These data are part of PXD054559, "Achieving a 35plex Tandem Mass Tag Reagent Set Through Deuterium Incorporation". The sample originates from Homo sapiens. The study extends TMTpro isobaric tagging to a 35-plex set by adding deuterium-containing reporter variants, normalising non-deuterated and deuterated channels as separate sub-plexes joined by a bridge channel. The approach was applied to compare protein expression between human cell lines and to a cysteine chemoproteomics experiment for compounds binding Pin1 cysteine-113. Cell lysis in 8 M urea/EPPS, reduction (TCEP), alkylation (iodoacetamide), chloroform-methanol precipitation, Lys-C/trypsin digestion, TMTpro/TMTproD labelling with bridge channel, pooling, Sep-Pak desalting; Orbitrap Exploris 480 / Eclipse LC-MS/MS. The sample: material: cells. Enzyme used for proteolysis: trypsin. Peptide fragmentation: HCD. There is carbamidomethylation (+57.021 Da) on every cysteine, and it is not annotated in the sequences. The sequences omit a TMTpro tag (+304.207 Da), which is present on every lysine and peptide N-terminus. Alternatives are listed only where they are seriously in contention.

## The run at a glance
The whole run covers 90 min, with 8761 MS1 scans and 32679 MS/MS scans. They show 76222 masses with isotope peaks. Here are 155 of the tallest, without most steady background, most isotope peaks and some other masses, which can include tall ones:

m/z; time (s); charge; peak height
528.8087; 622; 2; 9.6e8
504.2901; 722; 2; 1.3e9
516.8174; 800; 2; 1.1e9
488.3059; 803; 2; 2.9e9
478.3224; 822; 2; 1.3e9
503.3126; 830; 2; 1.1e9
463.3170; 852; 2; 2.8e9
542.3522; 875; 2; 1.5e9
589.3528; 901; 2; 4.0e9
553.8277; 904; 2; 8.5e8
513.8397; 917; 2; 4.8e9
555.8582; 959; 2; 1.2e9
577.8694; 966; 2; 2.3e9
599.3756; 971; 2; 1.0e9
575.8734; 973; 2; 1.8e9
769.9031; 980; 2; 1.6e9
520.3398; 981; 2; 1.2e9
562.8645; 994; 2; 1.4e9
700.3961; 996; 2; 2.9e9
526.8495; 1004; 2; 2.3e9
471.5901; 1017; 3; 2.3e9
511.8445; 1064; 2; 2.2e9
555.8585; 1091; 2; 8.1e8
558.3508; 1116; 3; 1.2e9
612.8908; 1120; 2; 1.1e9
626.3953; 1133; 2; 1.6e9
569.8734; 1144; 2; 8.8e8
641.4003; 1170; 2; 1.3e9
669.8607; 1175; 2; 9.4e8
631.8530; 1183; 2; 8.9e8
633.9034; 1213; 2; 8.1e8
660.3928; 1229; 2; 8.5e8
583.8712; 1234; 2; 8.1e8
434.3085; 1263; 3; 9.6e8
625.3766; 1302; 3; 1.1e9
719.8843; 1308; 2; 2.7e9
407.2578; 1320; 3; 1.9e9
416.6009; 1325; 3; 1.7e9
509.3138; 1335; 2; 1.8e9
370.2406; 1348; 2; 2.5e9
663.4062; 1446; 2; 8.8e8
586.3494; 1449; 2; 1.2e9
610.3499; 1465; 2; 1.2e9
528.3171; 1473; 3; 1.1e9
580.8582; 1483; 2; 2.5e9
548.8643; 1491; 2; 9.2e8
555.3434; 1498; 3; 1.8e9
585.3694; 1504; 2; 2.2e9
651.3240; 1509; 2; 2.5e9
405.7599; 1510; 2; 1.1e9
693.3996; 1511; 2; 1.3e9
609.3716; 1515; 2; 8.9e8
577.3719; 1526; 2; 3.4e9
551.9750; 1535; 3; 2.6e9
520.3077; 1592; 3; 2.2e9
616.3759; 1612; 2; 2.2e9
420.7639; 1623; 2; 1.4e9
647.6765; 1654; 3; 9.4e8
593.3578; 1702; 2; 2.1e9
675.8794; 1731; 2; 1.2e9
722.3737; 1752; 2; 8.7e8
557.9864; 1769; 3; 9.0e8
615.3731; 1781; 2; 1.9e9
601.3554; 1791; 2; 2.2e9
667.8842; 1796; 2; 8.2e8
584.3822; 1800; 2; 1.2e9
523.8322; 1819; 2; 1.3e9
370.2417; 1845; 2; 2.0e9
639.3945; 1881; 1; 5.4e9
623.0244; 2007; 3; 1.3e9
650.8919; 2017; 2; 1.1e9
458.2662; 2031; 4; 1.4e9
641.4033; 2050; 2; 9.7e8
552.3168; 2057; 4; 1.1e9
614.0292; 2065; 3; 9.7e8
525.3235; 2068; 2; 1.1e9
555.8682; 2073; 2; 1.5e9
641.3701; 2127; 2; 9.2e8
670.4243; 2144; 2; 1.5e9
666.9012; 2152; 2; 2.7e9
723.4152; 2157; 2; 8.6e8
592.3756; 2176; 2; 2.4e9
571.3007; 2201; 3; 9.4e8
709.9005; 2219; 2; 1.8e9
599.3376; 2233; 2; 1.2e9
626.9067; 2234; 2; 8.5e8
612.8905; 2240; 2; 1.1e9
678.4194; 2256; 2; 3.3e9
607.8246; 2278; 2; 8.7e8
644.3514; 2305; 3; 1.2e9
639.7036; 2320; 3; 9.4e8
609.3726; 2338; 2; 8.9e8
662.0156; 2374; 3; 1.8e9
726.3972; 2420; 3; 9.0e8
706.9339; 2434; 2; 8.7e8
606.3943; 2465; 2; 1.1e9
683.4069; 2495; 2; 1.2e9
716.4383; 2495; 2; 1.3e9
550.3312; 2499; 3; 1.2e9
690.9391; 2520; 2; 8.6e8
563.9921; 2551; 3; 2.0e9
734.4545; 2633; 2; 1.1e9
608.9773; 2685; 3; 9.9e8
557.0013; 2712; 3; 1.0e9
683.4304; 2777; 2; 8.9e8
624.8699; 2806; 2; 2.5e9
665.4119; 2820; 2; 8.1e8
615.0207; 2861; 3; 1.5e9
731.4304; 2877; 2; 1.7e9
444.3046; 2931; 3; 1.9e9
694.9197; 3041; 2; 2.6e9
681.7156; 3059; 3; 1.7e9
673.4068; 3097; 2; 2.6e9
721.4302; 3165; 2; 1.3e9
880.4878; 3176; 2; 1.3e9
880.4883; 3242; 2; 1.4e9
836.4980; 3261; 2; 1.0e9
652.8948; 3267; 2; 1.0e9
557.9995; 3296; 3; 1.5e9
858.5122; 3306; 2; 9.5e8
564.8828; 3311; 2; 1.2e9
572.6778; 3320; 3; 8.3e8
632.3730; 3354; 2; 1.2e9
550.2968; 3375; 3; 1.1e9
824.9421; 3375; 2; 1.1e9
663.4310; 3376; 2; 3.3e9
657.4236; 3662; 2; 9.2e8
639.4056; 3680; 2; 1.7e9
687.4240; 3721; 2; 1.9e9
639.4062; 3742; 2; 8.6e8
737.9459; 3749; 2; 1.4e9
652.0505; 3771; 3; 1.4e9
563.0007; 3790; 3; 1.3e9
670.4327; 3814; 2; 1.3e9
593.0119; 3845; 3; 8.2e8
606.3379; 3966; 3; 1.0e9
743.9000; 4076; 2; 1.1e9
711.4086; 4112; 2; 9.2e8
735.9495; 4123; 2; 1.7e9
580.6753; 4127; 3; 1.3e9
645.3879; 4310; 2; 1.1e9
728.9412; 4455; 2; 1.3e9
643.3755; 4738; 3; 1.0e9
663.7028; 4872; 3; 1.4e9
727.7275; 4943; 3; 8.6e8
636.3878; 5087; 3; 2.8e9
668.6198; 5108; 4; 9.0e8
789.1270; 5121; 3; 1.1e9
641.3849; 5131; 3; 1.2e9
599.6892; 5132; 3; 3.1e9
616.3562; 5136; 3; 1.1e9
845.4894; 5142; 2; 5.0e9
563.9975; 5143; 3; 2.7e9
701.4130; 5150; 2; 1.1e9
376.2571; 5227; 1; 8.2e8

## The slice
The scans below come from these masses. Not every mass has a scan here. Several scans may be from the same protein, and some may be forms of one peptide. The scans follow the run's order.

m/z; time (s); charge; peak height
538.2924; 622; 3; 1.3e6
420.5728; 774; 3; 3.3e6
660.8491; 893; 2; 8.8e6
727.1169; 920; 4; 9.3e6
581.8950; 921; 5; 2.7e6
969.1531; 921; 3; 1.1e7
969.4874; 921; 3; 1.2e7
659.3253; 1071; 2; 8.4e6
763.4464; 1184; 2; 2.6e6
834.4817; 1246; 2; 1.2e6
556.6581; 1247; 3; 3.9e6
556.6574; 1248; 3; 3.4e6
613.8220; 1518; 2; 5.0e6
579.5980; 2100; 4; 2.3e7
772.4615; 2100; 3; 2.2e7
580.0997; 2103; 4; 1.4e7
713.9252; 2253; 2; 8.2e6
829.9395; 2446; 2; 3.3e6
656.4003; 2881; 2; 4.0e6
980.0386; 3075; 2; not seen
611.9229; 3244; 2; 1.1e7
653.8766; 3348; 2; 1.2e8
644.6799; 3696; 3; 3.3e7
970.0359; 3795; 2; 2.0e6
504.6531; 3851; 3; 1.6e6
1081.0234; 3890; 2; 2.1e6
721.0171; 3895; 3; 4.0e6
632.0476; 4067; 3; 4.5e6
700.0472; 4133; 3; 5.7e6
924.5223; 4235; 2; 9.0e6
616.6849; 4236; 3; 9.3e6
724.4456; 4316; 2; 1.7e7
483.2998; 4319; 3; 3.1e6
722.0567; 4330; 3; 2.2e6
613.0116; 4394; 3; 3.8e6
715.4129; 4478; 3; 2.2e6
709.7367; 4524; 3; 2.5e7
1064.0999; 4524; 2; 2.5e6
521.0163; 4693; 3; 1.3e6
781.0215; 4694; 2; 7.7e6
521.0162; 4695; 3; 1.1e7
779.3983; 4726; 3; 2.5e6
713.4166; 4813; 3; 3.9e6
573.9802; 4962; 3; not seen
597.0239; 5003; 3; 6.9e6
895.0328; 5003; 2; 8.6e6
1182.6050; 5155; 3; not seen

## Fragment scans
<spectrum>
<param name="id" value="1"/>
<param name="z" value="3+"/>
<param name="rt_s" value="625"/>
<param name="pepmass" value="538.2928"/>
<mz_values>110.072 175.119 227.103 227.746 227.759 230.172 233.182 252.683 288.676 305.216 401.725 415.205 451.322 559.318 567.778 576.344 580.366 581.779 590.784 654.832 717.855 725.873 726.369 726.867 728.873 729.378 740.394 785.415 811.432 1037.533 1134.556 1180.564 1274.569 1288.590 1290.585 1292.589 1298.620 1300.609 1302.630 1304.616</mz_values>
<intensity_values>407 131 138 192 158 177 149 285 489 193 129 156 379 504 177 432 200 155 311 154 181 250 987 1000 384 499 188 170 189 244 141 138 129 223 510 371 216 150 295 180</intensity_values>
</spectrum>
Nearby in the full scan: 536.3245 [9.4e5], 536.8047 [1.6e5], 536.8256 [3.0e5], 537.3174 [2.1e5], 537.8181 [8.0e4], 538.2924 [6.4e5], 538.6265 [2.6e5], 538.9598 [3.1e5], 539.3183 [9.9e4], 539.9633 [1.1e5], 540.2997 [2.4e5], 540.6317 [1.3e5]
Interpreted peaks: 288.676 is b2++, 305.216 is intact tag, 401.725 is b4++, 451.322 is y1, 559.318 is b2-NH3, 567.778 is y7-H2O++, 576.344 is b2, 580.366 is y2, 581.779 is b7++, 740.394 is y3, 785.415 is b4-NH3, 811.432 is y4, 1037.533 is y6, 1134.556 is y7-H2O
Proposed peptide: RDPEACEK
Confidence in the match: 0.99
From: Transducin beta-like protein 3 (TBL3, Q12788)

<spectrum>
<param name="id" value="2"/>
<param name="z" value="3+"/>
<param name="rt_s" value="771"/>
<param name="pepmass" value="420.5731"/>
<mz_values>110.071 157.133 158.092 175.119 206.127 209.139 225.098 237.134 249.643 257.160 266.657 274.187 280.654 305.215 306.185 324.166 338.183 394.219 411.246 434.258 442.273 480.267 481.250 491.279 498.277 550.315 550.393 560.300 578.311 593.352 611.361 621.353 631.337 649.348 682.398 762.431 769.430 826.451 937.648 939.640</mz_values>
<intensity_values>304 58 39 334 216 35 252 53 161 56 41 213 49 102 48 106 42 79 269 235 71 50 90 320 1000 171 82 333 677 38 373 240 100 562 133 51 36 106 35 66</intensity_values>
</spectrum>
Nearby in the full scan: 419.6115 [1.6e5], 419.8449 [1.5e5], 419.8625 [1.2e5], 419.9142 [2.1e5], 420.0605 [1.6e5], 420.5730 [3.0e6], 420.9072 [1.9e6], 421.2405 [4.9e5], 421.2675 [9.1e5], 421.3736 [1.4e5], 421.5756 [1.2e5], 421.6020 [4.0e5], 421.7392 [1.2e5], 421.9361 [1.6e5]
Interpreted peaks: 110.071 is immonium H, 158.092 is y1-NH3, 175.119 is y1, 206.127 is y3++, 209.139 is int. HV-CO, 225.098 is int. SH, 237.134 is int. HV, 249.643 is y4++, 257.160 is y2-NH3, 274.187 is y2, 305.215 is intact tag, 306.185 is y5++, 324.166 is int. SHV, 338.183 is int. LSH, 394.219 is y3-NH3, 411.246 is y3, 434.258 is b1, 480.267 is y4-H2O, 481.250 is y4-NH3, 491.279 is b2, 498.277 is y4, 550.315 is a3, 560.300 is b3-H2O, 578.311 is b3, 593.352 is y5-H2O, 611.361 is y5, 621.353 is a4, 631.337 is b4-H2O, 649.348 is b4, 682.398 is y6, 762.431 is b5, 769.430 is y7, 826.451 is y8
Proposed peptide: EGSALSHVR
Confidence in the match: 0.99
From: Protein LSM12 (LSM12, Q3MHD2)

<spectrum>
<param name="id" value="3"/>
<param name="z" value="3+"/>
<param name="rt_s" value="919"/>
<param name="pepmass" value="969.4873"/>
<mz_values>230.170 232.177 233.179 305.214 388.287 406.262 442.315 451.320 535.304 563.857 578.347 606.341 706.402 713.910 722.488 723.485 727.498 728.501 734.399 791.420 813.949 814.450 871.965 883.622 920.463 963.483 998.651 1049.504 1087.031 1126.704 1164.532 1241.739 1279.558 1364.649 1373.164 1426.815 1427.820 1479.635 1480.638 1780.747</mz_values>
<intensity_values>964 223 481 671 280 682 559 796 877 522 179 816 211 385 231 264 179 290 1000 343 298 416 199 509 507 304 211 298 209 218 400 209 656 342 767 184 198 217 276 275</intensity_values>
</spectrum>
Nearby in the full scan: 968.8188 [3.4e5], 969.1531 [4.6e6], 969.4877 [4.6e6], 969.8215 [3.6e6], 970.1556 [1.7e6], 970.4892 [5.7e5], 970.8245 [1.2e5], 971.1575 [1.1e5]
Interpreted peaks: 305.214 is intact tag, 406.262 is b1, 442.315 is y2++, 451.320 is y1, 535.304 is b2, 563.857 is y4++, 578.347 is a3, 606.341 is b3, 706.402 is a4, 713.910 is y7++, 734.399 is b4, 791.420 is b5, 813.949 is y9++, 814.450 is y9++ isotope, 883.622 is y2, 920.463 is b6, 963.483 is parent-NH3+++, 998.651 is y3, 1049.504 is b7, 1126.704 is y4, 1164.532 is b8, 1241.739 is y5, 1279.558 is b9, 1426.815 is y7, 1427.820 is y7 isotope, 1479.635 is b11, 1480.638 is b11 isotope
Proposed peptide: TEAQGEEDDAEGQDQDKK with an M+1 precursor
Confidence in the match: 0.90
From: Isoform 2 of AP-3 complex subunit delta-1 (AP3D1, O14617-2) (or a close relative)

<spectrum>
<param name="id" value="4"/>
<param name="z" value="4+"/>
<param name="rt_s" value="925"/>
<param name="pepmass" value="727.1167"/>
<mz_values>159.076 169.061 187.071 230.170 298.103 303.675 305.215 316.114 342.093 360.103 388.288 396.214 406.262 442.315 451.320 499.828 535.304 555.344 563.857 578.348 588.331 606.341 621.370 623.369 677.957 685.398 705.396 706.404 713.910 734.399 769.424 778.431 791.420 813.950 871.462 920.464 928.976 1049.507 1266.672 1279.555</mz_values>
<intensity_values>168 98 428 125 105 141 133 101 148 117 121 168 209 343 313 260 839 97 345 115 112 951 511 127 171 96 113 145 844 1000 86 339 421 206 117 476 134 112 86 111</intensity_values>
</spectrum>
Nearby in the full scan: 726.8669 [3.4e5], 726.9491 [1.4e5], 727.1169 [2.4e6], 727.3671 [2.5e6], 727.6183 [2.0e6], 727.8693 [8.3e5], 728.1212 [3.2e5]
Interpreted peaks: 159.076 is int. GE-CO, 169.061 is int. GE-H2O, 187.071 is int. GE, 298.103 is int. GEE-H2O, 305.215 is intact tag, 316.114 is int. GEE, 342.093 is int. EDD-H2O, 360.103 is int. EDD, 406.262 is b1, 442.315 is y2++, 451.320 is y1, 499.828 is y3++, 535.304 is b2, 555.344 is y4-NH3++, 563.857 is y4++, 578.348 is a3, 588.331 is b3-H2O, 606.341 is b3, 621.370 is y5++, 685.398 is y6++, 705.396 is y7-NH3++, 706.404 is a4, 713.910 is y7++, 734.399 is b4, 769.424 is y8-H2O++, 778.431 is y8++, 791.420 is b5, 813.950 is y9++, 871.462 is y10++, 920.464 is b6, 928.976 is y11++, 1049.507 is b7, 1279.555 is b9
Proposed peptide: TEAQGEEDDAEGQDQDKK
Confidence in the match: 0.99
From: Isoform 2 of AP-3 complex subunit delta-1 (AP3D1, O14617-2) (or a close relative)

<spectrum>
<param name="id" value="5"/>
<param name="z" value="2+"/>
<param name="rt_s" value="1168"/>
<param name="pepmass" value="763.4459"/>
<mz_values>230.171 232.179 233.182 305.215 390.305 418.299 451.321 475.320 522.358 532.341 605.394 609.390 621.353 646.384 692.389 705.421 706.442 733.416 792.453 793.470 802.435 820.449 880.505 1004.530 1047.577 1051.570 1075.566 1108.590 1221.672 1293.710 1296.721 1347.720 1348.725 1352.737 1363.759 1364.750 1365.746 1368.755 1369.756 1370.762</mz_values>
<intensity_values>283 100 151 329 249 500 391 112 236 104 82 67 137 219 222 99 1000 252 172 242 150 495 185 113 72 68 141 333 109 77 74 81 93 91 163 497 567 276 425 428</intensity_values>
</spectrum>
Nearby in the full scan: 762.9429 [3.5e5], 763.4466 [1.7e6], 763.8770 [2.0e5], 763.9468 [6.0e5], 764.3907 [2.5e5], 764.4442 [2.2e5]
Interpreted peaks: 305.215 is intact tag, 390.305 is a1, 418.299 is b1, 451.321 is y1, 475.320 is b2, 522.358 is y2, 532.341 is b3, 609.390 is y3, 646.384 is b4, 705.421 is a5, 706.442 is y4, 733.416 is b5, 792.453 is a6, 793.470 is y5, 802.435 is b6-H2O, 820.449 is b6, 880.505 is y6, 1004.530 is b8, 1047.577 is a9, 1051.570 is y8, 1075.566 is b9, 1108.590 is y9
Proposed peptide: LGGNSSPSAK
Confidence in the match: 0.99
From: Large ribosomal subunit protein P2 (RPLP2, P05387)

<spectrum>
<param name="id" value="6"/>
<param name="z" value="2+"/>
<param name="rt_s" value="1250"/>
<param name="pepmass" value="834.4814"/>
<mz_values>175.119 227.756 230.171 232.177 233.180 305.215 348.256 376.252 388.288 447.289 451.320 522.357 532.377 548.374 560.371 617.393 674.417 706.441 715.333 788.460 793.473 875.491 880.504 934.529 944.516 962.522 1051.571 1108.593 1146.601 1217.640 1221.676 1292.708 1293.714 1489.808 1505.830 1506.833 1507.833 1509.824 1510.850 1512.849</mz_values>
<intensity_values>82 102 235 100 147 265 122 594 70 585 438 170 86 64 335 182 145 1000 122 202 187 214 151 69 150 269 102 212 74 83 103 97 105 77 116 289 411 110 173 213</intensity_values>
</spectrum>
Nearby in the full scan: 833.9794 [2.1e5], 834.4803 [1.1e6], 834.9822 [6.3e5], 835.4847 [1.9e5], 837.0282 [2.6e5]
Compared with scan 5, this peptide measures about 142.07 Da heavier. Recurring here: scan 5's y1, y2, y4, y5, y6, y8 and y9. Shifted by that mass: scan 5's b1 to 560.371 (b3 here), b2 to 617.393 (b4 here), b3 to 674.417 (b5 here), b4 to 788.460 (b6 here), b5 to 875.491 (b7 here).
Interpreted peaks: 305.215 is intact tag, 348.256 is a1, 376.252 is b1, 447.289 is b2, 451.320 is y1, 522.357 is y2, 532.377 is a3, 560.371 is b3, 617.393 is b4, 674.417 is b5, 706.441 is y4, 788.460 is b6, 793.473 is y5, 875.491 is b7, 880.504 is y6, 934.529 is a8, 944.516 is b8-H2O, 962.522 is b8, 1051.571 is y8, 1108.593 is y9, 1146.601 is b10, 1217.640 is b11, 1221.676 is y10, 1292.708 is y11, 1293.714 is y11 isotope
Proposed peptide: AALGGNSSPSAK
Confidence in the match: 0.99
From: Large ribosomal subunit protein P2 (RPLP2, P05387)

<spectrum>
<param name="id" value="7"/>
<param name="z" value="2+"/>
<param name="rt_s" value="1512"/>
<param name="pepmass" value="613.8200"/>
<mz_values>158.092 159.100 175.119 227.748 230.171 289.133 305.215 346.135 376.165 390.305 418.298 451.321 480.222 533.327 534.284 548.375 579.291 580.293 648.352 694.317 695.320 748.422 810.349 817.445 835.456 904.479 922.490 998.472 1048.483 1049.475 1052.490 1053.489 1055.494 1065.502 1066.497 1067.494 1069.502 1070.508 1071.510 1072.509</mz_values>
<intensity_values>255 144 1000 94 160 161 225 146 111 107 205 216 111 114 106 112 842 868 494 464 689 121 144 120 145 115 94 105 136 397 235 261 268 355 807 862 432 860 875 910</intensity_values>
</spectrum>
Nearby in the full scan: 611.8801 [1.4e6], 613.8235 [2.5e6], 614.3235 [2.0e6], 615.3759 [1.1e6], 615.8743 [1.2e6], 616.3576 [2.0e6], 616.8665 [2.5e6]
Interpreted peaks: 158.092 is y1-NH3, 175.119 is y1, 289.133 is y2-NH3, 305.215 is intact tag, 376.165 is y3-NH3, 390.305 is a1, 418.298 is b1, 480.222 is y4, 533.327 is b2, 579.291 is y5, 648.352 is b3, 694.317 is y6
Proposed peptide: IDDVSSMR
Confidence in the match: 0.99
From: Kinase suppressor of Ras 1 (KSR1, Q8IVT5)

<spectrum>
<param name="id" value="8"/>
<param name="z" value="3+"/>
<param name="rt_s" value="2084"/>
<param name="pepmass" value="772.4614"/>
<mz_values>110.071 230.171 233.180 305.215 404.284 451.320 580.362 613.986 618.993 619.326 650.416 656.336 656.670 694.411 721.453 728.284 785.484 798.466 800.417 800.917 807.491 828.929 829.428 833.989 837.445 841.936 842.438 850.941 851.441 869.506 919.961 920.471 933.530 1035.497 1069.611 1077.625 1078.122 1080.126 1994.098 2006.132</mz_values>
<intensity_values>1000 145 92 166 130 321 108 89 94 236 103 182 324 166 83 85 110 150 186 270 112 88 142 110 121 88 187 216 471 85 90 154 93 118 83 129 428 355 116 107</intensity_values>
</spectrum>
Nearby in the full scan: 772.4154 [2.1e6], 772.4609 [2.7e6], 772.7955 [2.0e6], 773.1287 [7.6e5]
Interpreted peaks: 305.215 is intact tag, 404.284 is b1, 451.320 is y1, 650.416 is y3, 721.453 is y4, 785.484 is b4-NH3
Proposed peptide: VIERPPLTQQQAAQK
Confidence in the match: 0.90
From: Nucleolar protein 8 (NOL8, Q76FK4)

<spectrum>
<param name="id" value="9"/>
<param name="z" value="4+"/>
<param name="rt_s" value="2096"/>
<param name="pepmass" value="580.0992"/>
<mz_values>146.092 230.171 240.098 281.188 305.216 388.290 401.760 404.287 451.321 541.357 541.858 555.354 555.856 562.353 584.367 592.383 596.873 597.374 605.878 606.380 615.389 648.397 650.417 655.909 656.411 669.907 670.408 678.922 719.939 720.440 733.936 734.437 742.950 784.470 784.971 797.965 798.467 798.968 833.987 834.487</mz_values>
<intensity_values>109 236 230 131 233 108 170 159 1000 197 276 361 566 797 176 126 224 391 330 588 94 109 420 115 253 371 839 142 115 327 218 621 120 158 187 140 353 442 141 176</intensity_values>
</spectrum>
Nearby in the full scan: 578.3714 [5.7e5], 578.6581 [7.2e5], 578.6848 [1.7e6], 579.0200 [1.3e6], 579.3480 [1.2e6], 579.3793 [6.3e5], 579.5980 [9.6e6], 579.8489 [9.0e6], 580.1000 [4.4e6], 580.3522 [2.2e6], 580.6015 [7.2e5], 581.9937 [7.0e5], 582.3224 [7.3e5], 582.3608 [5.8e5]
Interpreted peaks: 305.216 is intact tag, 401.760 is b4++, 404.287 is b1, 451.321 is y1, 555.354 is b7++, 555.856 is b7++ isotope, 562.353 is y2-NH3, 596.873 is b8-H2O++, 597.374 is b8-H2O++ isotope, 605.878 is b8++, 606.380 is b8++ isotope, 650.417 is y3, 669.907 is b9++, 670.408 is b9++ isotope, 733.936 is b10++, 734.437 is b10++ isotope, 797.965 is b11++, 798.467 is b11++ isotope, 798.968 is b11++ 2nd isotope
Proposed peptide: VIERPPLTQQQAAQK with an M+2 precursor
Confidence in the match: 0.98
From: Nucleolar protein 8 (NOL8, Q76FK4)

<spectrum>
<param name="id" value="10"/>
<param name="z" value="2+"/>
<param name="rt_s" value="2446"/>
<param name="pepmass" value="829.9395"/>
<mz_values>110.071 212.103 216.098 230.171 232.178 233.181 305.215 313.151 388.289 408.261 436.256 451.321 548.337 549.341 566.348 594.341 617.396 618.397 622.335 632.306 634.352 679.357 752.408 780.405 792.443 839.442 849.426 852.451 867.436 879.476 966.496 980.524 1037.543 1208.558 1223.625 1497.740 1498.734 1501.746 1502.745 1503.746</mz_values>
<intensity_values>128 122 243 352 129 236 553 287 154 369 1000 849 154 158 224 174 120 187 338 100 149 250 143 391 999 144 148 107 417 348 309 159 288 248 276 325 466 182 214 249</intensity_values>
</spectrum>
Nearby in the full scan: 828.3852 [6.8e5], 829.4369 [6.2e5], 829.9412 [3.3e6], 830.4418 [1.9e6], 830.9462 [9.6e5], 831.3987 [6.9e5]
Interpreted peaks: 305.215 is intact tag, 408.261 is a1, 436.256 is b1, 451.321 is y1, 548.337 is y2-H2O, 566.348 is y2, 594.341 is a2, 622.335 is b2, 679.357 is b3, 752.408 is a4, 780.405 is b4, 792.443 is y4, 839.442 is a5, 849.426 is b5-H2O, 867.436 is b5, 879.476 is y5, 980.524 is y6, 1037.543 is y7, 1208.558 is b8, 1223.625 is y8
Proposed peptide: MWGTSPEDK
Confidence in the match: 0.99
From: mRNA (2'-O-methyladenosine-N(6)-)-methyltransferase (PCIF1, Q9H4Z3)

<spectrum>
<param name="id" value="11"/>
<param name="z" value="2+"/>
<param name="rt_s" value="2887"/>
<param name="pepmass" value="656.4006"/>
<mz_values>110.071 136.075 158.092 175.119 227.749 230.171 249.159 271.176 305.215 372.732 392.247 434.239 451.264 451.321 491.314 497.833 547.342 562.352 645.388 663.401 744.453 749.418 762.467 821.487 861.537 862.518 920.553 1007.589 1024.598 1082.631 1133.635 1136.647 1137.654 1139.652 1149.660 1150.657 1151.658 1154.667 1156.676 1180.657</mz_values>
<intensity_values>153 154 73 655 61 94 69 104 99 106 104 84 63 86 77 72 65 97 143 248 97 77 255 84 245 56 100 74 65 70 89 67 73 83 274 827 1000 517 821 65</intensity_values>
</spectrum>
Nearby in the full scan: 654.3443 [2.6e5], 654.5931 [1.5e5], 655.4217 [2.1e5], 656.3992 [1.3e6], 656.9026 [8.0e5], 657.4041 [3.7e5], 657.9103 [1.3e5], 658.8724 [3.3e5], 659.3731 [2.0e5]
Interpreted peaks: 136.075 is immonium Y, 158.092 is y1-NH3, 175.119 is y1, 271.176 is y2-NH3, 305.215 is intact tag, 392.247 is b1, 434.239 is y3-NH3, 451.264 is y3, 491.314 is b2, 562.352 is b3, 645.388 is b4-H2O, 663.401 is b4, 744.453 is b5-H2O, 762.467 is b5, 821.487 is y7, 861.537 is b6, 920.553 is y8, 1024.598 is b7
Proposed peptide: SVATVVYLR
Confidence in the match: 0.99
From: Replication protein A 70 kDa DNA-binding subunit (RPA1, P27694)

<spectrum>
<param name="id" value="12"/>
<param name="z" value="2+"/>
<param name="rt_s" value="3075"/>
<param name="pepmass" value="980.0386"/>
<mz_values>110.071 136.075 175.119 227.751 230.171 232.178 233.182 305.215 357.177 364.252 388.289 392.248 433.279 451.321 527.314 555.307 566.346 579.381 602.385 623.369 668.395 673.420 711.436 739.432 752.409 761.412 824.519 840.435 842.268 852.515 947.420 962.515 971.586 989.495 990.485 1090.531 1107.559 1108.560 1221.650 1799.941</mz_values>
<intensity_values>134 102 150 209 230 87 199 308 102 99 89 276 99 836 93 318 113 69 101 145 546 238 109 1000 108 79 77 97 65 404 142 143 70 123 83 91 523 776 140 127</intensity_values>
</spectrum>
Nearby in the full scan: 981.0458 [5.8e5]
Interpreted peaks: 136.075 is immonium Y, 305.215 is intact tag, 364.252 is a1, 392.248 is b1, 451.321 is y1, 527.314 is a2, 555.307 is b2, 566.346 is y2, 668.395 is b3, 711.436 is a4, 739.432 is b4, 752.409 is y4, 824.519 is a5, 852.515 is b5, 1090.531 is y8-NH3, 1107.559 is y8
Proposed peptide: SYLALPGNSGEDK
Confidence in the match: 0.98
From: Contactin-associated protein-like 3B (CNTNAP3B, Q96NU0) (or a close relative)

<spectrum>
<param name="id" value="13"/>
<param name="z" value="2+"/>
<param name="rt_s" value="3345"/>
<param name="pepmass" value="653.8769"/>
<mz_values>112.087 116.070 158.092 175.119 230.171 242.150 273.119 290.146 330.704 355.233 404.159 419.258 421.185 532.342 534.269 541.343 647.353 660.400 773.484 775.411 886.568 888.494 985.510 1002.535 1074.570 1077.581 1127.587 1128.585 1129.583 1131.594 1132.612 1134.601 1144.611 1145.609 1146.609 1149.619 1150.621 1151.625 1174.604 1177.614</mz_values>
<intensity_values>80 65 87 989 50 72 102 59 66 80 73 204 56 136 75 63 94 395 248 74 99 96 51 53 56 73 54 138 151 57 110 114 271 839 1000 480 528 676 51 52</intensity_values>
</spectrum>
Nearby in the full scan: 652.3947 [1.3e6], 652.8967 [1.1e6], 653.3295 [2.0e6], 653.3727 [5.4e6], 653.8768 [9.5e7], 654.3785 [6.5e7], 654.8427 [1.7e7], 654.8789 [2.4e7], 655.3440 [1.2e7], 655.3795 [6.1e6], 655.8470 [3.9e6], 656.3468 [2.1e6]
Interpreted peaks: 112.087 is immonium R-NH3, 158.092 is y1-NH3, 175.119 is y1, 273.119 is y2-NH3, 290.146 is y2, 355.233 is int. LQL, 404.159 is y3-NH3, 419.258 is b1, 421.185 is y3, 532.342 is b2, 534.269 is y4, 647.353 is y5, 660.400 is b3, 773.484 is b4, 775.411 is y6, 886.568 is b5, 888.494 is y7
Proposed peptide: NLQLLMDR
Confidence in the match: 0.99
From: Eukaryotic translation initiation factor 3 subunit H (EIF3H, O15372)

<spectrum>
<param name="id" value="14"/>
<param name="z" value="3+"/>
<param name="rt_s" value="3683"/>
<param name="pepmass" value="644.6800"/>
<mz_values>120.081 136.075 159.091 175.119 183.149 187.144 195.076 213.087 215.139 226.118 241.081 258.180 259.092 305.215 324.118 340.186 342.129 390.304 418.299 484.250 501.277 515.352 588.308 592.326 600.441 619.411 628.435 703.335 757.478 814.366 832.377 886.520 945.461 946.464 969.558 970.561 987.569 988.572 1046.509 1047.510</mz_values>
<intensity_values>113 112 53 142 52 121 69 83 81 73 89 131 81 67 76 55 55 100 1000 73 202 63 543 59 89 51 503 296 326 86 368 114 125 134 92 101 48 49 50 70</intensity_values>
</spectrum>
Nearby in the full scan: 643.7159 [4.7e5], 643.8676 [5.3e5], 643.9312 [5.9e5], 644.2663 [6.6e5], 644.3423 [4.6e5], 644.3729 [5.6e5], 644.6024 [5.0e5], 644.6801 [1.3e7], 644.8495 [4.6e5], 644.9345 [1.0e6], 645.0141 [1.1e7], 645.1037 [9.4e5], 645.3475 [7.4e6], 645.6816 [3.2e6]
Interpreted peaks: 175.119 is y1, 187.144 is int. TL-CO, 215.139 is int. TL, 226.118 is int. PQ, 241.081 is int. EE-H2O, 259.092 is int. EE, 305.215 is intact tag, 340.186 is int. PIE, 390.304 is a1, 418.299 is b1, 484.250 is y4-NH3, 501.277 is y4, 515.352 is b2, 588.308 is y5, 600.441 is a3, 628.435 is b3, 703.335 is y6, 757.478 is b4, 814.366 is y7-H2O, 832.377 is y7, 886.520 is b5, 945.461 is y8, 946.464 is y8 isotope, 969.558 is b6-H2O, 970.561 is b6-H2O isotope, 987.569 is b6, 988.572 is b6 isotope, 1046.509 is y9
Proposed peptide: LPIEETLEDSPQTR
Confidence in the match: 0.99
From: DCC-interacting protein 13-alpha (APPL1, Q9UKG1)

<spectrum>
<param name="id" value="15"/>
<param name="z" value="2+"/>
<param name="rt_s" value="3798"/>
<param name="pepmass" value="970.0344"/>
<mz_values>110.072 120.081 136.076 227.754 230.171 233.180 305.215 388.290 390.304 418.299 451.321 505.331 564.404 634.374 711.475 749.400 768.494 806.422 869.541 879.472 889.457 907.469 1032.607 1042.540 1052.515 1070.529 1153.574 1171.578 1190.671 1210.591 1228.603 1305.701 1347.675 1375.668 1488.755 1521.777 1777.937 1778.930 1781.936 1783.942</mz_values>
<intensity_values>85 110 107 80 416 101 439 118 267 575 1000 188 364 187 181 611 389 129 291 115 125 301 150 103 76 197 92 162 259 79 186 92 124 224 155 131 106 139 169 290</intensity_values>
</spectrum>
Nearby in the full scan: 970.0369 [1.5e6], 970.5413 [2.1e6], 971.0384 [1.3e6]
Interpreted peaks: 120.081 is immonium F, 136.076 is immonium Y, 305.215 is intact tag, 390.304 is a1, 418.299 is b1, 451.321 is y1, 505.331 is b2, 564.404 is y2, 634.374 is b3, 711.475 is y3, 749.400 is b4, 768.494 is y4, 806.422 is b5, 869.541 is y5, 879.472 is a6, 889.457 is b6-H2O, 907.469 is b6, 1032.607 is y6, 1042.540 is a7, 1052.515 is b7-H2O, 1070.529 is b7, 1153.574 is b8-H2O, 1171.578 is b8, 1190.671 is y8, 1210.591 is b9-H2O, 1228.603 is b9, 1305.701 is y9, 1347.675 is a10, 1375.668 is b10, 1488.755 is b11, 1521.777 is y11
Proposed peptide: LSEDGTYTGFIK
Confidence in the match: 0.99
From: Ras association domain-containing protein 5 (RASSF5, Q8WWW0)

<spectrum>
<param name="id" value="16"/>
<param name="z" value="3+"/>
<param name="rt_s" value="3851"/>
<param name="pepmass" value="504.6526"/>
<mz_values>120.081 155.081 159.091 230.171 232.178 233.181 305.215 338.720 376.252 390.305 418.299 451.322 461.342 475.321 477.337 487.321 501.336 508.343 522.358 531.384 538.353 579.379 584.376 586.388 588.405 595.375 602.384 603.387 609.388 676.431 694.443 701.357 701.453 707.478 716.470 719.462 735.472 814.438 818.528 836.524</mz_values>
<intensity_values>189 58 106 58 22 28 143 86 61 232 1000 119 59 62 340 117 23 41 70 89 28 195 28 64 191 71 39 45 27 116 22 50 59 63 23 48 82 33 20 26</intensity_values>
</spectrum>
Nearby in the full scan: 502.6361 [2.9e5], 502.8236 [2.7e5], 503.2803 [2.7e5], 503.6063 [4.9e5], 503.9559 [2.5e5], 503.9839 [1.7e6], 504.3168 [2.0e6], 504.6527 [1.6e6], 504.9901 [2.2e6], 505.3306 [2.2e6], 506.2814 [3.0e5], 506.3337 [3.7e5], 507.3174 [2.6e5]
Interpreted peaks: 120.081 is immonium F, 155.081 is int. PG, 305.215 is intact tag, 338.720 is y4++, 390.305 is a1, 418.299 is b1, 451.322 is y1, 522.358 is y2, 531.384 is b2, 579.379 is y3, 588.405 is b3, 676.431 is y4, 707.478 is a4, 735.472 is b4, 836.524 is b5
Proposed peptide: LIGFTPGAK
Confidence in the match: 0.99
From: Transmembrane protein 94 (TMEM94, Q12767)

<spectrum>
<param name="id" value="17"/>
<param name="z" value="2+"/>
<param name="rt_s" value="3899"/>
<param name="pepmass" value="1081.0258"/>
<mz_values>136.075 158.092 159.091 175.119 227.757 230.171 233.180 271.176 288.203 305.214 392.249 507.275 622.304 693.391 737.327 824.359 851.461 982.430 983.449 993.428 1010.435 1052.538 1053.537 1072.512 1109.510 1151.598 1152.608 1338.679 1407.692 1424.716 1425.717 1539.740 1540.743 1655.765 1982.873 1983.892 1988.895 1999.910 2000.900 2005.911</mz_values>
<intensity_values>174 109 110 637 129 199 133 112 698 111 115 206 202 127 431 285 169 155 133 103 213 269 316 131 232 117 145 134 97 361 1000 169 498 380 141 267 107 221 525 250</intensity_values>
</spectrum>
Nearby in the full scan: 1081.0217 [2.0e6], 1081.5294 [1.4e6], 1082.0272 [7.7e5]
Interpreted peaks: 136.075 is immonium Y, 158.092 is y1-NH3, 159.091 is immonium W, 175.119 is y1, 271.176 is y2-NH3, 288.203 is y2, 305.214 is intact tag, 392.249 is b1, 507.275 is b2, 622.304 is b3, 693.391 is y5, 737.327 is b4, 824.359 is b5, 851.461 is y7, 1010.435 is b6, 1052.538 is y9, 1053.537 is y9 isotope, 1072.512 is parent-NH3++, 1109.510 is b7, 1151.598 is y10, 1152.608 is y10 isotope, 1407.692 is y12-NH3, 1424.716 is y12, 1539.740 is y13
Proposed peptide: SDDDSWVSNGTYLELR
Confidence in the match: 0.99
From: Oxysterol-binding protein-related protein 3 (OSBPL3, Q9H4L5)

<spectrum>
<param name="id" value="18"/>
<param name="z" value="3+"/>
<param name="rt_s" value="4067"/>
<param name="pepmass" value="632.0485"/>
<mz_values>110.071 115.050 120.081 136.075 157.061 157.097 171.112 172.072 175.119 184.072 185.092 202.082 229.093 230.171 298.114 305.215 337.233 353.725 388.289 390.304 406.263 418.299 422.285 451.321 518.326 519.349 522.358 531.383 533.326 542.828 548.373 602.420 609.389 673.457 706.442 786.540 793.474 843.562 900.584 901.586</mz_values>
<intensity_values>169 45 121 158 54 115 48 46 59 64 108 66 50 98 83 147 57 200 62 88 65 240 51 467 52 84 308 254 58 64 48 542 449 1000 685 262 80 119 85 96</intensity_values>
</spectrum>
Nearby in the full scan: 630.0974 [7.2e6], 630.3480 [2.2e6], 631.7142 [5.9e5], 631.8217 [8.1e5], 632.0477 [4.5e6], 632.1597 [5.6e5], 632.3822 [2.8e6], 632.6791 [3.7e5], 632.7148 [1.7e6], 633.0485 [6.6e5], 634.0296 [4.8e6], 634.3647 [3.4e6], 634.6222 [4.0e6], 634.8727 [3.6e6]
Relative to scan 6, the neutral mass is about 226.18 Da heavier. Recurring here: scan 6's y1, y2, y4 and y5. Shifted by that mass: that scan's b1 to 602.420 (b3 here), b2 to 673.457 (b4 here), b3 to 786.540 (b5 here), b4 to 843.562 (b6 here), b5 to 900.584 (b7 here).
Interpreted peaks: 115.050 is int. GG, 157.097 is int. SP-CO, 171.112 is int. LG, 172.072 is int. GN, 184.072 is int. NS-H2O, 185.092 is int. SP, 202.082 is int. NS, 229.093 is int. GGN, 305.215 is intact tag, 353.725 is y4++, 390.304 is a1, 418.299 is b1, 451.321 is y1, 522.358 is y2, 531.383 is b2, 602.420 is b3, 609.389 is y3, 673.457 is b4, 706.442 is y4, 786.540 is b5, 793.474 is y5, 843.562 is b6, 900.584 is b7, 901.586 is b7 isotope
Proposed peptide: LLAALGGNSSPSAK
Confidence in the match: 0.99
From: Large ribosomal subunit protein P2 (RPLP2, P05387)

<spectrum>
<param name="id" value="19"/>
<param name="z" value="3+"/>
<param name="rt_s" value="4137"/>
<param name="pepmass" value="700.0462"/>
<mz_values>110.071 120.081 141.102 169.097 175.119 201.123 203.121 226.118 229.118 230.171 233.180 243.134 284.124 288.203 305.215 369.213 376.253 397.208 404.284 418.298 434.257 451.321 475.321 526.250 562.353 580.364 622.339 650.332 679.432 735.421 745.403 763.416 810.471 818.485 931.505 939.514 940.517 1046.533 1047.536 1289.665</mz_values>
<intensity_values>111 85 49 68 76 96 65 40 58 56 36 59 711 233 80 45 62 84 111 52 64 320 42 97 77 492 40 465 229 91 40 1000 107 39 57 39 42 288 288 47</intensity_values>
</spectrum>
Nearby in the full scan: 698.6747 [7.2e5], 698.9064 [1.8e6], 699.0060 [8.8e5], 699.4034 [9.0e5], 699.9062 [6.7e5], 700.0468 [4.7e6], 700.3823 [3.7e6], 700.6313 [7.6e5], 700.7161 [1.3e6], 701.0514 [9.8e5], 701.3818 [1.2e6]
Interpreted peaks: 141.102 is int. PA-CO, 169.097 is int. PA, 201.123 is int. DL-CO, 229.118 is int. DL, 243.134 is int. EL, 284.124 is int. PAD, 305.215 is intact tag, 397.208 is int. LPAD, 434.257 is b1, 451.321 is y1, 526.250 is int. PADLE, 562.353 is y2-H2O, 580.364 is y2, 622.339 is a3, 650.332 is b3, 679.432 is y3, 735.421 is a4, 745.403 is b4-H2O, 763.416 is b4, 810.471 is y4, 931.505 is b6, 939.514 is y5, 940.517 is y5 isotope, 1046.533 is b7, 1047.536 is b7 isotope
Proposed peptide: ESELPADLEMVEK
Confidence in the match: 0.99
From: E3 ubiquitin-protein ligase UBR2 (UBR2, Q8IWV8)

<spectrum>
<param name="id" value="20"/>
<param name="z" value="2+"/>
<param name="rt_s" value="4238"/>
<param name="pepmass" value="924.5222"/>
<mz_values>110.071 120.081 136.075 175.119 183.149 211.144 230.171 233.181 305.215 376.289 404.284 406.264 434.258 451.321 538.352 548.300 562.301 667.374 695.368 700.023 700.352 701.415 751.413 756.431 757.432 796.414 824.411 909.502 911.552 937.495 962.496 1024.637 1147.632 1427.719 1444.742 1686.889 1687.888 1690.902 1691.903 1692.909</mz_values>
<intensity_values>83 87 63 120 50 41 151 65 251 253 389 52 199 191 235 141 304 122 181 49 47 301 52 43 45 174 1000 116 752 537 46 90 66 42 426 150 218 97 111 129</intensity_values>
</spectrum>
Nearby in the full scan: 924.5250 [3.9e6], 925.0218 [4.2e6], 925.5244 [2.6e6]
Interpreted peaks: 120.081 is immonium F, 136.075 is immonium Y, 183.149 is int. IP-CO, 211.144 is int. IP, 305.215 is intact tag, 406.264 is a1, 434.258 is b1, 451.321 is y1, 538.352 is y2, 548.300 is b2, 667.374 is a3, 695.368 is b3, 701.415 is y3, 796.414 is a4, 824.411 is b4, 909.502 is a5, 911.552 is y5, 937.495 is b5, 1024.637 is y6, 1147.632 is b7
Proposed peptide: ENFEIPIYSK
Confidence in the match: 0.99
From: Outer kinetochore KNL1 complex subunit KNL1 (KNL1, Q8NG31)

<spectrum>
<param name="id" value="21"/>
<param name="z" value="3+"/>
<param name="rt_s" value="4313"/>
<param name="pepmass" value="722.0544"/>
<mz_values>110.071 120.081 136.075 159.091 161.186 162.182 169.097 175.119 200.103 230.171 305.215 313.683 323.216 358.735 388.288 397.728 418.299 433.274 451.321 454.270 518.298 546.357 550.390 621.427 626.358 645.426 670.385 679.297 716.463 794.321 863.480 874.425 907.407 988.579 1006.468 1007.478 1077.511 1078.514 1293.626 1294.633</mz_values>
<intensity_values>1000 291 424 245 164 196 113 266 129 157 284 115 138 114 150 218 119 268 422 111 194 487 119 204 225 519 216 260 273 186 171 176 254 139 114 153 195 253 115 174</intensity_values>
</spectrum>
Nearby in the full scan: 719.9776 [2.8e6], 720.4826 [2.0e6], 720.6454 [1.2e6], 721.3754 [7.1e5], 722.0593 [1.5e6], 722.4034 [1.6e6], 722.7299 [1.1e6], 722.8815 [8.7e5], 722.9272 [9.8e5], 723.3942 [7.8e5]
Interpreted peaks: 159.091 is immonium W, 175.119 is y1, 305.215 is intact tag, 433.274 is b1, 546.357 is b2, 645.426 is b3, 679.297 is y5, 716.463 is b4, 794.321 is y6, 907.407 is y7, 988.579 is b7, 1006.468 is y8, 1077.511 is y9, 1078.514 is y9 isotope
Proposed peptide: QLVAQSGVAVIDCSWAR
Confidence in the match: 0.99
From: 18S rRNA aminocarboxypropyltransferase (TSR3, Q9UJK0)

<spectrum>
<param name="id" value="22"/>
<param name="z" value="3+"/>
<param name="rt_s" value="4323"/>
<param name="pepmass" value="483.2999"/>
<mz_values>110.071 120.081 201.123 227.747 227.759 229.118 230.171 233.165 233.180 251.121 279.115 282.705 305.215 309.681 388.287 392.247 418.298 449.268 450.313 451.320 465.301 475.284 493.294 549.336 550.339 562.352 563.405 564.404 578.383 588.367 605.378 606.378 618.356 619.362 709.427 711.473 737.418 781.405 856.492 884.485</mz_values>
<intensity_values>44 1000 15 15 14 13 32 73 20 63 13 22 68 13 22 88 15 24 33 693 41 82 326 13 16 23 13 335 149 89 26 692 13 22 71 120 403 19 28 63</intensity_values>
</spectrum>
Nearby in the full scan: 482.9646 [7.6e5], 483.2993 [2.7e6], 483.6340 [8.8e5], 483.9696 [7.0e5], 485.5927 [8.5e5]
Interpreted peaks: 120.081 is immonium F, 251.121 is int. MF-CO, 279.115 is int. MF, 282.705 is y2++, 305.215 is intact tag, 392.247 is b1, 451.320 is y1, 465.301 is a2, 475.284 is b2-H2O, 493.294 is b2, 564.404 is y2, 578.383 is a3, 588.367 is b3-H2O, 606.378 is b3, 709.427 is a4, 711.473 is y3, 737.418 is b4, 856.492 is a5, 884.485 is b5
Proposed peptide: STLMFLK
Confidence in the match: 0.99
From: Protein N-terminal asparagine amidohydrolase (NTAN1, Q96AB6)

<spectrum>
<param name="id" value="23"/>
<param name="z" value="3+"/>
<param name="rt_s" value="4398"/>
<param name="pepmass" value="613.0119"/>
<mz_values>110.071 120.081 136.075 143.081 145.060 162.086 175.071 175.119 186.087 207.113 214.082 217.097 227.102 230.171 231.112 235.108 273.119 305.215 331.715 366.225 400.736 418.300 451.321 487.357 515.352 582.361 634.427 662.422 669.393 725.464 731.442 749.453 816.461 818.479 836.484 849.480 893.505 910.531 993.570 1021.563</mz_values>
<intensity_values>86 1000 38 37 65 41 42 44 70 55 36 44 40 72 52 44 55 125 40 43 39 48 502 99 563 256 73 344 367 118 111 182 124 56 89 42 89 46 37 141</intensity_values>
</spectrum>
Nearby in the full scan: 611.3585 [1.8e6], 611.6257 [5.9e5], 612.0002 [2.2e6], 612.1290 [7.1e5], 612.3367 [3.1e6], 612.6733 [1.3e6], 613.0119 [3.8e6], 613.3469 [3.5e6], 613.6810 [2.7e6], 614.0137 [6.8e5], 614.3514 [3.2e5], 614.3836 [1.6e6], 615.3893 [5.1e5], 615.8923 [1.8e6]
Interpreted peaks: 120.081 is immonium F, 145.060 is int. SG, 175.071 is int. SS, 186.087 is int. GQ, 207.113 is int. FS-CO, 217.097 is int. FS-H2O, 235.108 is int. FS, 273.119 is int. SGQ, 305.215 is intact tag, 451.321 is y1, 487.357 is a2, 515.352 is b2, 582.361 is y2, 634.427 is a3, 662.422 is b3, 669.393 is y3, 731.442 is b4-H2O, 749.453 is b4, 816.461 is y4, 818.479 is b5-H2O, 836.484 is b5, 893.505 is b6, 993.570 is a7, 1021.563 is b7
Proposed peptide: PLFSSGQFSMK
Confidence in the match: 0.99
From: Outer kinetochore KNL1 complex subunit KNL1 (KNL1, Q8NG31)

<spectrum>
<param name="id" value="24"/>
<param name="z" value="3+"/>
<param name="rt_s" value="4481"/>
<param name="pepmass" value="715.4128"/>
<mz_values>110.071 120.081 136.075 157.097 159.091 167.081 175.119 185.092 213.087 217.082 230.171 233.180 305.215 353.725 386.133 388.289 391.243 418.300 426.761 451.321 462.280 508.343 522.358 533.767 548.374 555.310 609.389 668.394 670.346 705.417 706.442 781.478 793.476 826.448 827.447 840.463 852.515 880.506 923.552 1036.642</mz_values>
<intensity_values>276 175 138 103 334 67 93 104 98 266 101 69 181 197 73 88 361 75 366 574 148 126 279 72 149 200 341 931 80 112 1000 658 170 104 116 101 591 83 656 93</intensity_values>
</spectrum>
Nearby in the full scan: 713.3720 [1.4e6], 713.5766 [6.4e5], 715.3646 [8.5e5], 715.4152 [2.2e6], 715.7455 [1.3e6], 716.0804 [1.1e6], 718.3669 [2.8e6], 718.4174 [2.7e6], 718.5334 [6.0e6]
Compared with scan 18, the neutral mass is about 250.09 Da heavier. Shared peaks include scan 18's y1, y2, y3, y4, y4++ and y5. Shifted by that mass: scan 18's b1 to 668.394 (b3 here), b2 to 781.478 (b4 here), b3 to 852.515 (b5 here), b4 to 923.552 (b6 here), b5 to 1036.642 (b7 here).
Interpreted peaks: 136.075 is immonium Y, 157.097 is int. SP-CO, 167.081 is int. SP-H2O, 185.092 is int. SP, 305.215 is intact tag, 353.725 is y4++, 451.321 is y1, 522.358 is y2, 555.310 is b2, 609.389 is y3, 668.394 is b3, 706.442 is y4, 781.478 is b4, 793.476 is y5, 852.515 is b5, 880.506 is y6, 923.552 is b6, 1036.642 is b7
Proposed peptide: SYLLAALGGNSSPSAK
Confidence in the match: 0.99
From: Large ribosomal subunit protein P2 (RPLP2, P05387)

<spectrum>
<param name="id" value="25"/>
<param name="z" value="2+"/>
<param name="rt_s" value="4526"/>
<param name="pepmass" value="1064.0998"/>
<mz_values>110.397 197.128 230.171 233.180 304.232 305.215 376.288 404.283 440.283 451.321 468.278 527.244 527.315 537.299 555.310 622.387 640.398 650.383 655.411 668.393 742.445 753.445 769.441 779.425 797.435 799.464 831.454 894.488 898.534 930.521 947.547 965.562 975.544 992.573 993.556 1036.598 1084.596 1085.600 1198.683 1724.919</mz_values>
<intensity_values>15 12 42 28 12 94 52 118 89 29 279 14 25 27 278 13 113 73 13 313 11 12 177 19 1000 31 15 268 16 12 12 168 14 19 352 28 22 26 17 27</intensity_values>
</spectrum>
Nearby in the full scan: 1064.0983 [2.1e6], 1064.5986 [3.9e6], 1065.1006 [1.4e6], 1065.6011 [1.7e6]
Interpreted peaks: 305.215 is intact tag, 376.288 is a1, 404.283 is b1, 451.321 is y1, 655.411 is y3, 742.445 is y4, 799.464 is y5, 831.454 is b5, 898.534 is y6, 930.521 is b6, 1084.596 is y8, 1085.600 is y8 isotope
Proposed peptide: VPSENVLGEVGSGFK
Confidence in the match: 0.90
From: Very long-chain specific acyl-CoA dehydrogenase, mitochondrial (ACADVL, P49748)

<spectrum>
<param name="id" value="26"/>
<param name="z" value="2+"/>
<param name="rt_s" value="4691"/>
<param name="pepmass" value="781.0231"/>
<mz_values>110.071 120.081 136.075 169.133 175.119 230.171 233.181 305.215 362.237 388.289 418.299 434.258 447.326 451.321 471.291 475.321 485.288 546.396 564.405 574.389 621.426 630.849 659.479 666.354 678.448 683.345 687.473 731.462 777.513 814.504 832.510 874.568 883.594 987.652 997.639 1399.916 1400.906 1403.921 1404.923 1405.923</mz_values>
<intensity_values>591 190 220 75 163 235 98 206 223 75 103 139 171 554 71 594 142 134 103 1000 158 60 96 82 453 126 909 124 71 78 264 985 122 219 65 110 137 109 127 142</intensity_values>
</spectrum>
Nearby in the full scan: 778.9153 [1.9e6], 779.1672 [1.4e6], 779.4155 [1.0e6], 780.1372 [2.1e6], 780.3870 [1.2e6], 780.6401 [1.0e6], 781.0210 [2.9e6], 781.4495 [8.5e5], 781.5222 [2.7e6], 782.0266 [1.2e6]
Interpreted peaks: 305.215 is intact tag, 362.237 is b1, 447.326 is a2, 451.321 is y1, 475.321 is b2, 546.396 is a3, 564.405 is y2, 574.389 is b3, 621.426 is y3, 659.479 is a4, 678.448 is y4, 687.473 is b4, 777.513 is y5, 874.568 is y6, 883.594 is b6, 987.652 is y7, 997.639 is b8
Proposed peptide: GLVLPVGGIK
Confidence in the match: 0.99
From: Lon protease homolog 2, peroxisomal (LONP2, Q86WA8)

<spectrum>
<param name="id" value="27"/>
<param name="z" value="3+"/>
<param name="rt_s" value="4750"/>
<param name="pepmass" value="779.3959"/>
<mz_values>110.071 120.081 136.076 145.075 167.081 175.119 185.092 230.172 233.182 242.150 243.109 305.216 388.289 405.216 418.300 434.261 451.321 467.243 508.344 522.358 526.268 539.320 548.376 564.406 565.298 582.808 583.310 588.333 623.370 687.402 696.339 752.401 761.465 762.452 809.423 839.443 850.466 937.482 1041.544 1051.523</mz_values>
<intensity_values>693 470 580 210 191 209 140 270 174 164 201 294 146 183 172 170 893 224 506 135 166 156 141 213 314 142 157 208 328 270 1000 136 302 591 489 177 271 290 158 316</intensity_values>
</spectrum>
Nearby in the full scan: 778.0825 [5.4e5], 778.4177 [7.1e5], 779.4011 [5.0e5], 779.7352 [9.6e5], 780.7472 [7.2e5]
Interpreted peaks: 242.150 is int. LQ, 243.109 is int. QN, 305.216 is intact tag, 434.261 is b1, 451.321 is y1, 508.344 is y2, 565.298 is b2, 623.370 is y3, 696.339 is b3, 809.423 is b4, 839.443 is y5, 937.482 is b5, 1041.544 is y7, 1051.523 is b6
Proposed peptide: EMMLQNLMTTSEDGK
Confidence in the match: 0.99
From: Outer kinetochore KNL1 complex subunit KNL1 (KNL1, Q8NG31)

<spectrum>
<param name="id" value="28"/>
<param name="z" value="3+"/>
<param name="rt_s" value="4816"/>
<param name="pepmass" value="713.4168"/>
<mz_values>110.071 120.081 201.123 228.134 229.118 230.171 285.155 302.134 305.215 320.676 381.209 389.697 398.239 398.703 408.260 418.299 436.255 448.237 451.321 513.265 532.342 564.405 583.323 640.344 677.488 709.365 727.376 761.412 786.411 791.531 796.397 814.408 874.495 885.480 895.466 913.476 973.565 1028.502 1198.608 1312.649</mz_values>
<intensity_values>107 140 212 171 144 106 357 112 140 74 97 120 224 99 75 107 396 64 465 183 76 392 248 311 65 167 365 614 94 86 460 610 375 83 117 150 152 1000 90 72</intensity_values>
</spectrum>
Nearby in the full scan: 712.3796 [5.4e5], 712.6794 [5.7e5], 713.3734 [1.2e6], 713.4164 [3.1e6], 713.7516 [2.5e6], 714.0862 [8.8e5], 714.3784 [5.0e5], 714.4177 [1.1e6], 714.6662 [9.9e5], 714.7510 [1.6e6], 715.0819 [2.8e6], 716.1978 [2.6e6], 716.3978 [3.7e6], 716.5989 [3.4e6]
Interpreted peaks: 305.215 is intact tag, 418.299 is b1, 451.321 is y1, 532.342 is b2, 564.405 is y2, 677.488 is y3, 761.412 is b4, 791.531 is y4, 874.495 is b5, 973.565 is b6
Proposed peptide: LNNDLVGSTENLLK
Confidence in the match: 0.99
From: Macoilin (MACO1, Q8N5G2)

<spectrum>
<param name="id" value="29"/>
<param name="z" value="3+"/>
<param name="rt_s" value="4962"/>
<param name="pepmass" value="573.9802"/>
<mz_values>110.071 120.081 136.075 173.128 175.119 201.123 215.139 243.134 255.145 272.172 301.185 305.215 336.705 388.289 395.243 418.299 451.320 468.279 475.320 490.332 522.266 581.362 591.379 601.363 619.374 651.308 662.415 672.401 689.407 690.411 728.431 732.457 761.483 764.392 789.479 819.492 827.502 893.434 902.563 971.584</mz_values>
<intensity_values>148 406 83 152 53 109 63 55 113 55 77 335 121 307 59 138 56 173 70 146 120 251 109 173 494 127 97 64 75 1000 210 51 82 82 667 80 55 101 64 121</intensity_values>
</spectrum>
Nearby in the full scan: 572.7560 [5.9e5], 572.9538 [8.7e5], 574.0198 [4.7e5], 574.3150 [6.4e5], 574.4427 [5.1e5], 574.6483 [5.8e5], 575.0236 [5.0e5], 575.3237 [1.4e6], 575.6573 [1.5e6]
Interpreted peaks: 120.081 is immonium F, 136.075 is immonium Y, 175.119 is y1, 255.145 is y2-NH3, 272.172 is y2, 305.215 is intact tag, 468.279 is b1, 522.266 is y4, 581.362 is b2, 651.308 is y5, 728.431 is b3, 764.392 is y6, 827.502 is b4, 893.434 is y7
Proposed peptide: YIFVEIESYPR
Confidence in the match: 0.99
From: Mitochondrial import inner membrane translocase subunit Tim21 (TIMM21, Q9BVV7)

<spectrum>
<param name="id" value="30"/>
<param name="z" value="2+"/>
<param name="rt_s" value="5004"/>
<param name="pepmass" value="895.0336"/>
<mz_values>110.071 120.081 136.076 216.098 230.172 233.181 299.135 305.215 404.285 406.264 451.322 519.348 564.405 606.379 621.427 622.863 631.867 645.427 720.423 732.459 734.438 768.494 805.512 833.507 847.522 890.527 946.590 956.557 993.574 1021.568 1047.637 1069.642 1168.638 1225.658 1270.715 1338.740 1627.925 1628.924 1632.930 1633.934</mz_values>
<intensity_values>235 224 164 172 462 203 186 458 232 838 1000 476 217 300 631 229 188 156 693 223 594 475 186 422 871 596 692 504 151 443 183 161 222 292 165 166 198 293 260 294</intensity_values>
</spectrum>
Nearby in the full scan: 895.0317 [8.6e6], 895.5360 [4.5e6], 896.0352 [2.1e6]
Interpreted peaks: 120.081 is immonium F, 305.215 is intact tag, 406.264 is b1, 451.322 is y1, 519.348 is b2, 564.405 is y2, 606.379 is b3, 621.427 is y3, 720.423 is b4, 768.494 is y4, 805.512 is a5, 833.507 is b5, 890.527 is b6, 956.557 is y6, 993.574 is a7, 1021.568 is b7, 1069.642 is y7, 1168.638 is b8, 1225.658 is b9, 1270.715 is y9, 1338.740 is b10
Proposed peptide: TISNLGMFGIK
Confidence in the match: 0.99
From: Dihydrolipoyllysine-residue acetyltransferase component of pyruvate dehydrogenase complex, mitochondrial (DLAT, P10515)

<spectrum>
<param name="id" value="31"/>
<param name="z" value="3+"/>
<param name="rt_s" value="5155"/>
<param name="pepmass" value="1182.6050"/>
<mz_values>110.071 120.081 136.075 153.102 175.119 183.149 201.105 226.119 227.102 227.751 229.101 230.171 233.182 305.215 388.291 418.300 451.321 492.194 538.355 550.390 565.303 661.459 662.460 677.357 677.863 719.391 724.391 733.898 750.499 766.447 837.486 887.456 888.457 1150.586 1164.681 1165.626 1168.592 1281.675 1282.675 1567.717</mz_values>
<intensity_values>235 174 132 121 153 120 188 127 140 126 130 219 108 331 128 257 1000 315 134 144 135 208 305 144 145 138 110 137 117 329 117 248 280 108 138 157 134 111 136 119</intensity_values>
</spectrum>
Interpreted peaks: 120.081 is immonium F, 305.215 is intact tag, 418.300 is b1, 451.321 is y1, 538.355 is y2, 719.391 is b4, 766.447 is y4, 1168.592 is b8, 1281.675 is b9, 1282.675 is b9 isotope
Proposed peptide: IGEDFSNTIPISSLTWELEGGNDPMSK
Confidence in the match: 0.90
From: Nucleolar protein 8 (NOL8, Q76FK4)

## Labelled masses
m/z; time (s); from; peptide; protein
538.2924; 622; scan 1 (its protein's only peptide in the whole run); RDPEACEK; TBL3 (rests on one peptide)
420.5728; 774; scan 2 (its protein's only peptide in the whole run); EGSALSHVR; LSM12 (rests on one peptide)
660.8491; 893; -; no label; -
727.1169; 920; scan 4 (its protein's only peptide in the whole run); TEAQGEEDDAEGQDQDKK; AP3D1 (or a close relative) (rests on one peptide)
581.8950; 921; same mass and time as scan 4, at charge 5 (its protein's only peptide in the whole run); TEAQGEEDDAEGQDQDKK; AP3D1 (or a close relative) (rests on one peptide)
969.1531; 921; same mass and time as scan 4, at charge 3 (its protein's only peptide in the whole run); TEAQGEEDDAEGQDQDKK; AP3D1 (or a close relative) (rests on one peptide)
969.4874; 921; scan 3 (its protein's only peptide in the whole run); TEAQGEEDDAEGQDQDKK with an M+1 precursor; AP3D1 (or a close relative) (rests on one peptide)
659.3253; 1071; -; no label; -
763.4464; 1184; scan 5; LGGNSSPSAK; RPLP2
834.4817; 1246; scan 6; AALGGNSSPSAK; RPLP2
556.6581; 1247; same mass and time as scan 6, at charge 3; AALGGNSSPSAK; RPLP2
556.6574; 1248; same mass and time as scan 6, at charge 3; AALGGNSSPSAK; RPLP2
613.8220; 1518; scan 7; IDDVSSMR; KSR1
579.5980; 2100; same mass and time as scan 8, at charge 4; VIERPPLTQQQAAQK; NOL8
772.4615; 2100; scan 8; VIERPPLTQQQAAQK; NOL8
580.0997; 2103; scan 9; VIERPPLTQQQAAQK with an M+2 precursor; NOL8
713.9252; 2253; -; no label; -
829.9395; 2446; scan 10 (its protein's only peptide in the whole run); MWGTSPEDK; PCIF1 (rests on one peptide)
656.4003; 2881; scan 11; SVATVVYLR; RPA1
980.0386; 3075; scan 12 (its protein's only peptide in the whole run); SYLALPGNSGEDK; CNTNAP3B (or a close relative) (rests on one peptide)
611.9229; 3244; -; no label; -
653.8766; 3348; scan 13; NLQLLMDR; EIF3H
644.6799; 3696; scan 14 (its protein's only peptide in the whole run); LPIEETLEDSPQTR; APPL1 (rests on one peptide)
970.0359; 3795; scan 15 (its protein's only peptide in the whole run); LSEDGTYTGFIK; RASSF5 (rests on one peptide)
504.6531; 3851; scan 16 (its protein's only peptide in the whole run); LIGFTPGAK; TMEM94 (rests on one peptide)
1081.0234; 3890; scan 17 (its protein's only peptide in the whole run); SDDDSWVSNGTYLELR; OSBPL3 (rests on one peptide)
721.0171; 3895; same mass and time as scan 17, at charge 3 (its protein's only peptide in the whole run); SDDDSWVSNGTYLELR; OSBPL3 (rests on one peptide)
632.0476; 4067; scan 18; LLAALGGNSSPSAK; RPLP2
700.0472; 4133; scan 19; ESELPADLEMVEK; UBR2
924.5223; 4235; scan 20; ENFEIPIYSK; KNL1
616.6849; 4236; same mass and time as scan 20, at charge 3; ENFEIPIYSK; KNL1
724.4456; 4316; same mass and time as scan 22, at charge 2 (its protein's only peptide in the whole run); STLMFLK; NTAN1 (rests on one peptide)
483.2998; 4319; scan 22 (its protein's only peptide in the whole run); STLMFLK; NTAN1 (rests on one peptide)
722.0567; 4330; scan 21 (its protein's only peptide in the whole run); QLVAQSGVAVIDCSWAR; TSR3 (rests on one peptide)
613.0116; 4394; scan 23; PLFSSGQFSMK; KNL1
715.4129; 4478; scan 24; SYLLAALGGNSSPSAK; RPLP2
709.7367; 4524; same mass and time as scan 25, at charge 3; VPSENVLGEVGSGFK; ACADVL
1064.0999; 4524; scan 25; VPSENVLGEVGSGFK; ACADVL
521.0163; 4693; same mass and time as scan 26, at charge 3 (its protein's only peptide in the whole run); GLVLPVGGIK; LONP2 (rests on one peptide)
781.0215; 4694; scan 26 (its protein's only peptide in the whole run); GLVLPVGGIK; LONP2 (rests on one peptide)
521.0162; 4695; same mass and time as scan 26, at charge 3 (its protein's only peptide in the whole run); GLVLPVGGIK; LONP2 (rests on one peptide)
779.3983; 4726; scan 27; EMMLQNLMTTSEDGK; KNL1
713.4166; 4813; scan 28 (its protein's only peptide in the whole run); LNNDLVGSTENLLK; MACO1 (rests on one peptide)
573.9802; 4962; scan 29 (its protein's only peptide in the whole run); YIFVEIESYPR; TIMM21 (rests on one peptide)
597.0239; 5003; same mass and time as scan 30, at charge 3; TISNLGMFGIK; DLAT
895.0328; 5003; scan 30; TISNLGMFGIK; DLAT
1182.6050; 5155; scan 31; IGEDFSNTIPISSLTWELEGGNDPMSK; NOL8

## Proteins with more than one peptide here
- Scans 5, 6, 18 and 24: 4 peptides of Large ribosomal subunit protein P2 (RPLP2, P05387). These scans cover residues 6-21 of its 115 residues.
- Scans 8, 9 and 31: 2 peptides of Nucleolar protein 8 (NOL8, Q76FK4). These scans cover residues 178-204 and 242-256 of its 1167 residues.
- Scans 20, 23 and 27: 3 peptides of Outer kinetochore KNL1 complex subunit KNL1 (KNL1, Q8NG31). These scans cover residues 263-272, 543-557 and 727-737 of its 2342 residues.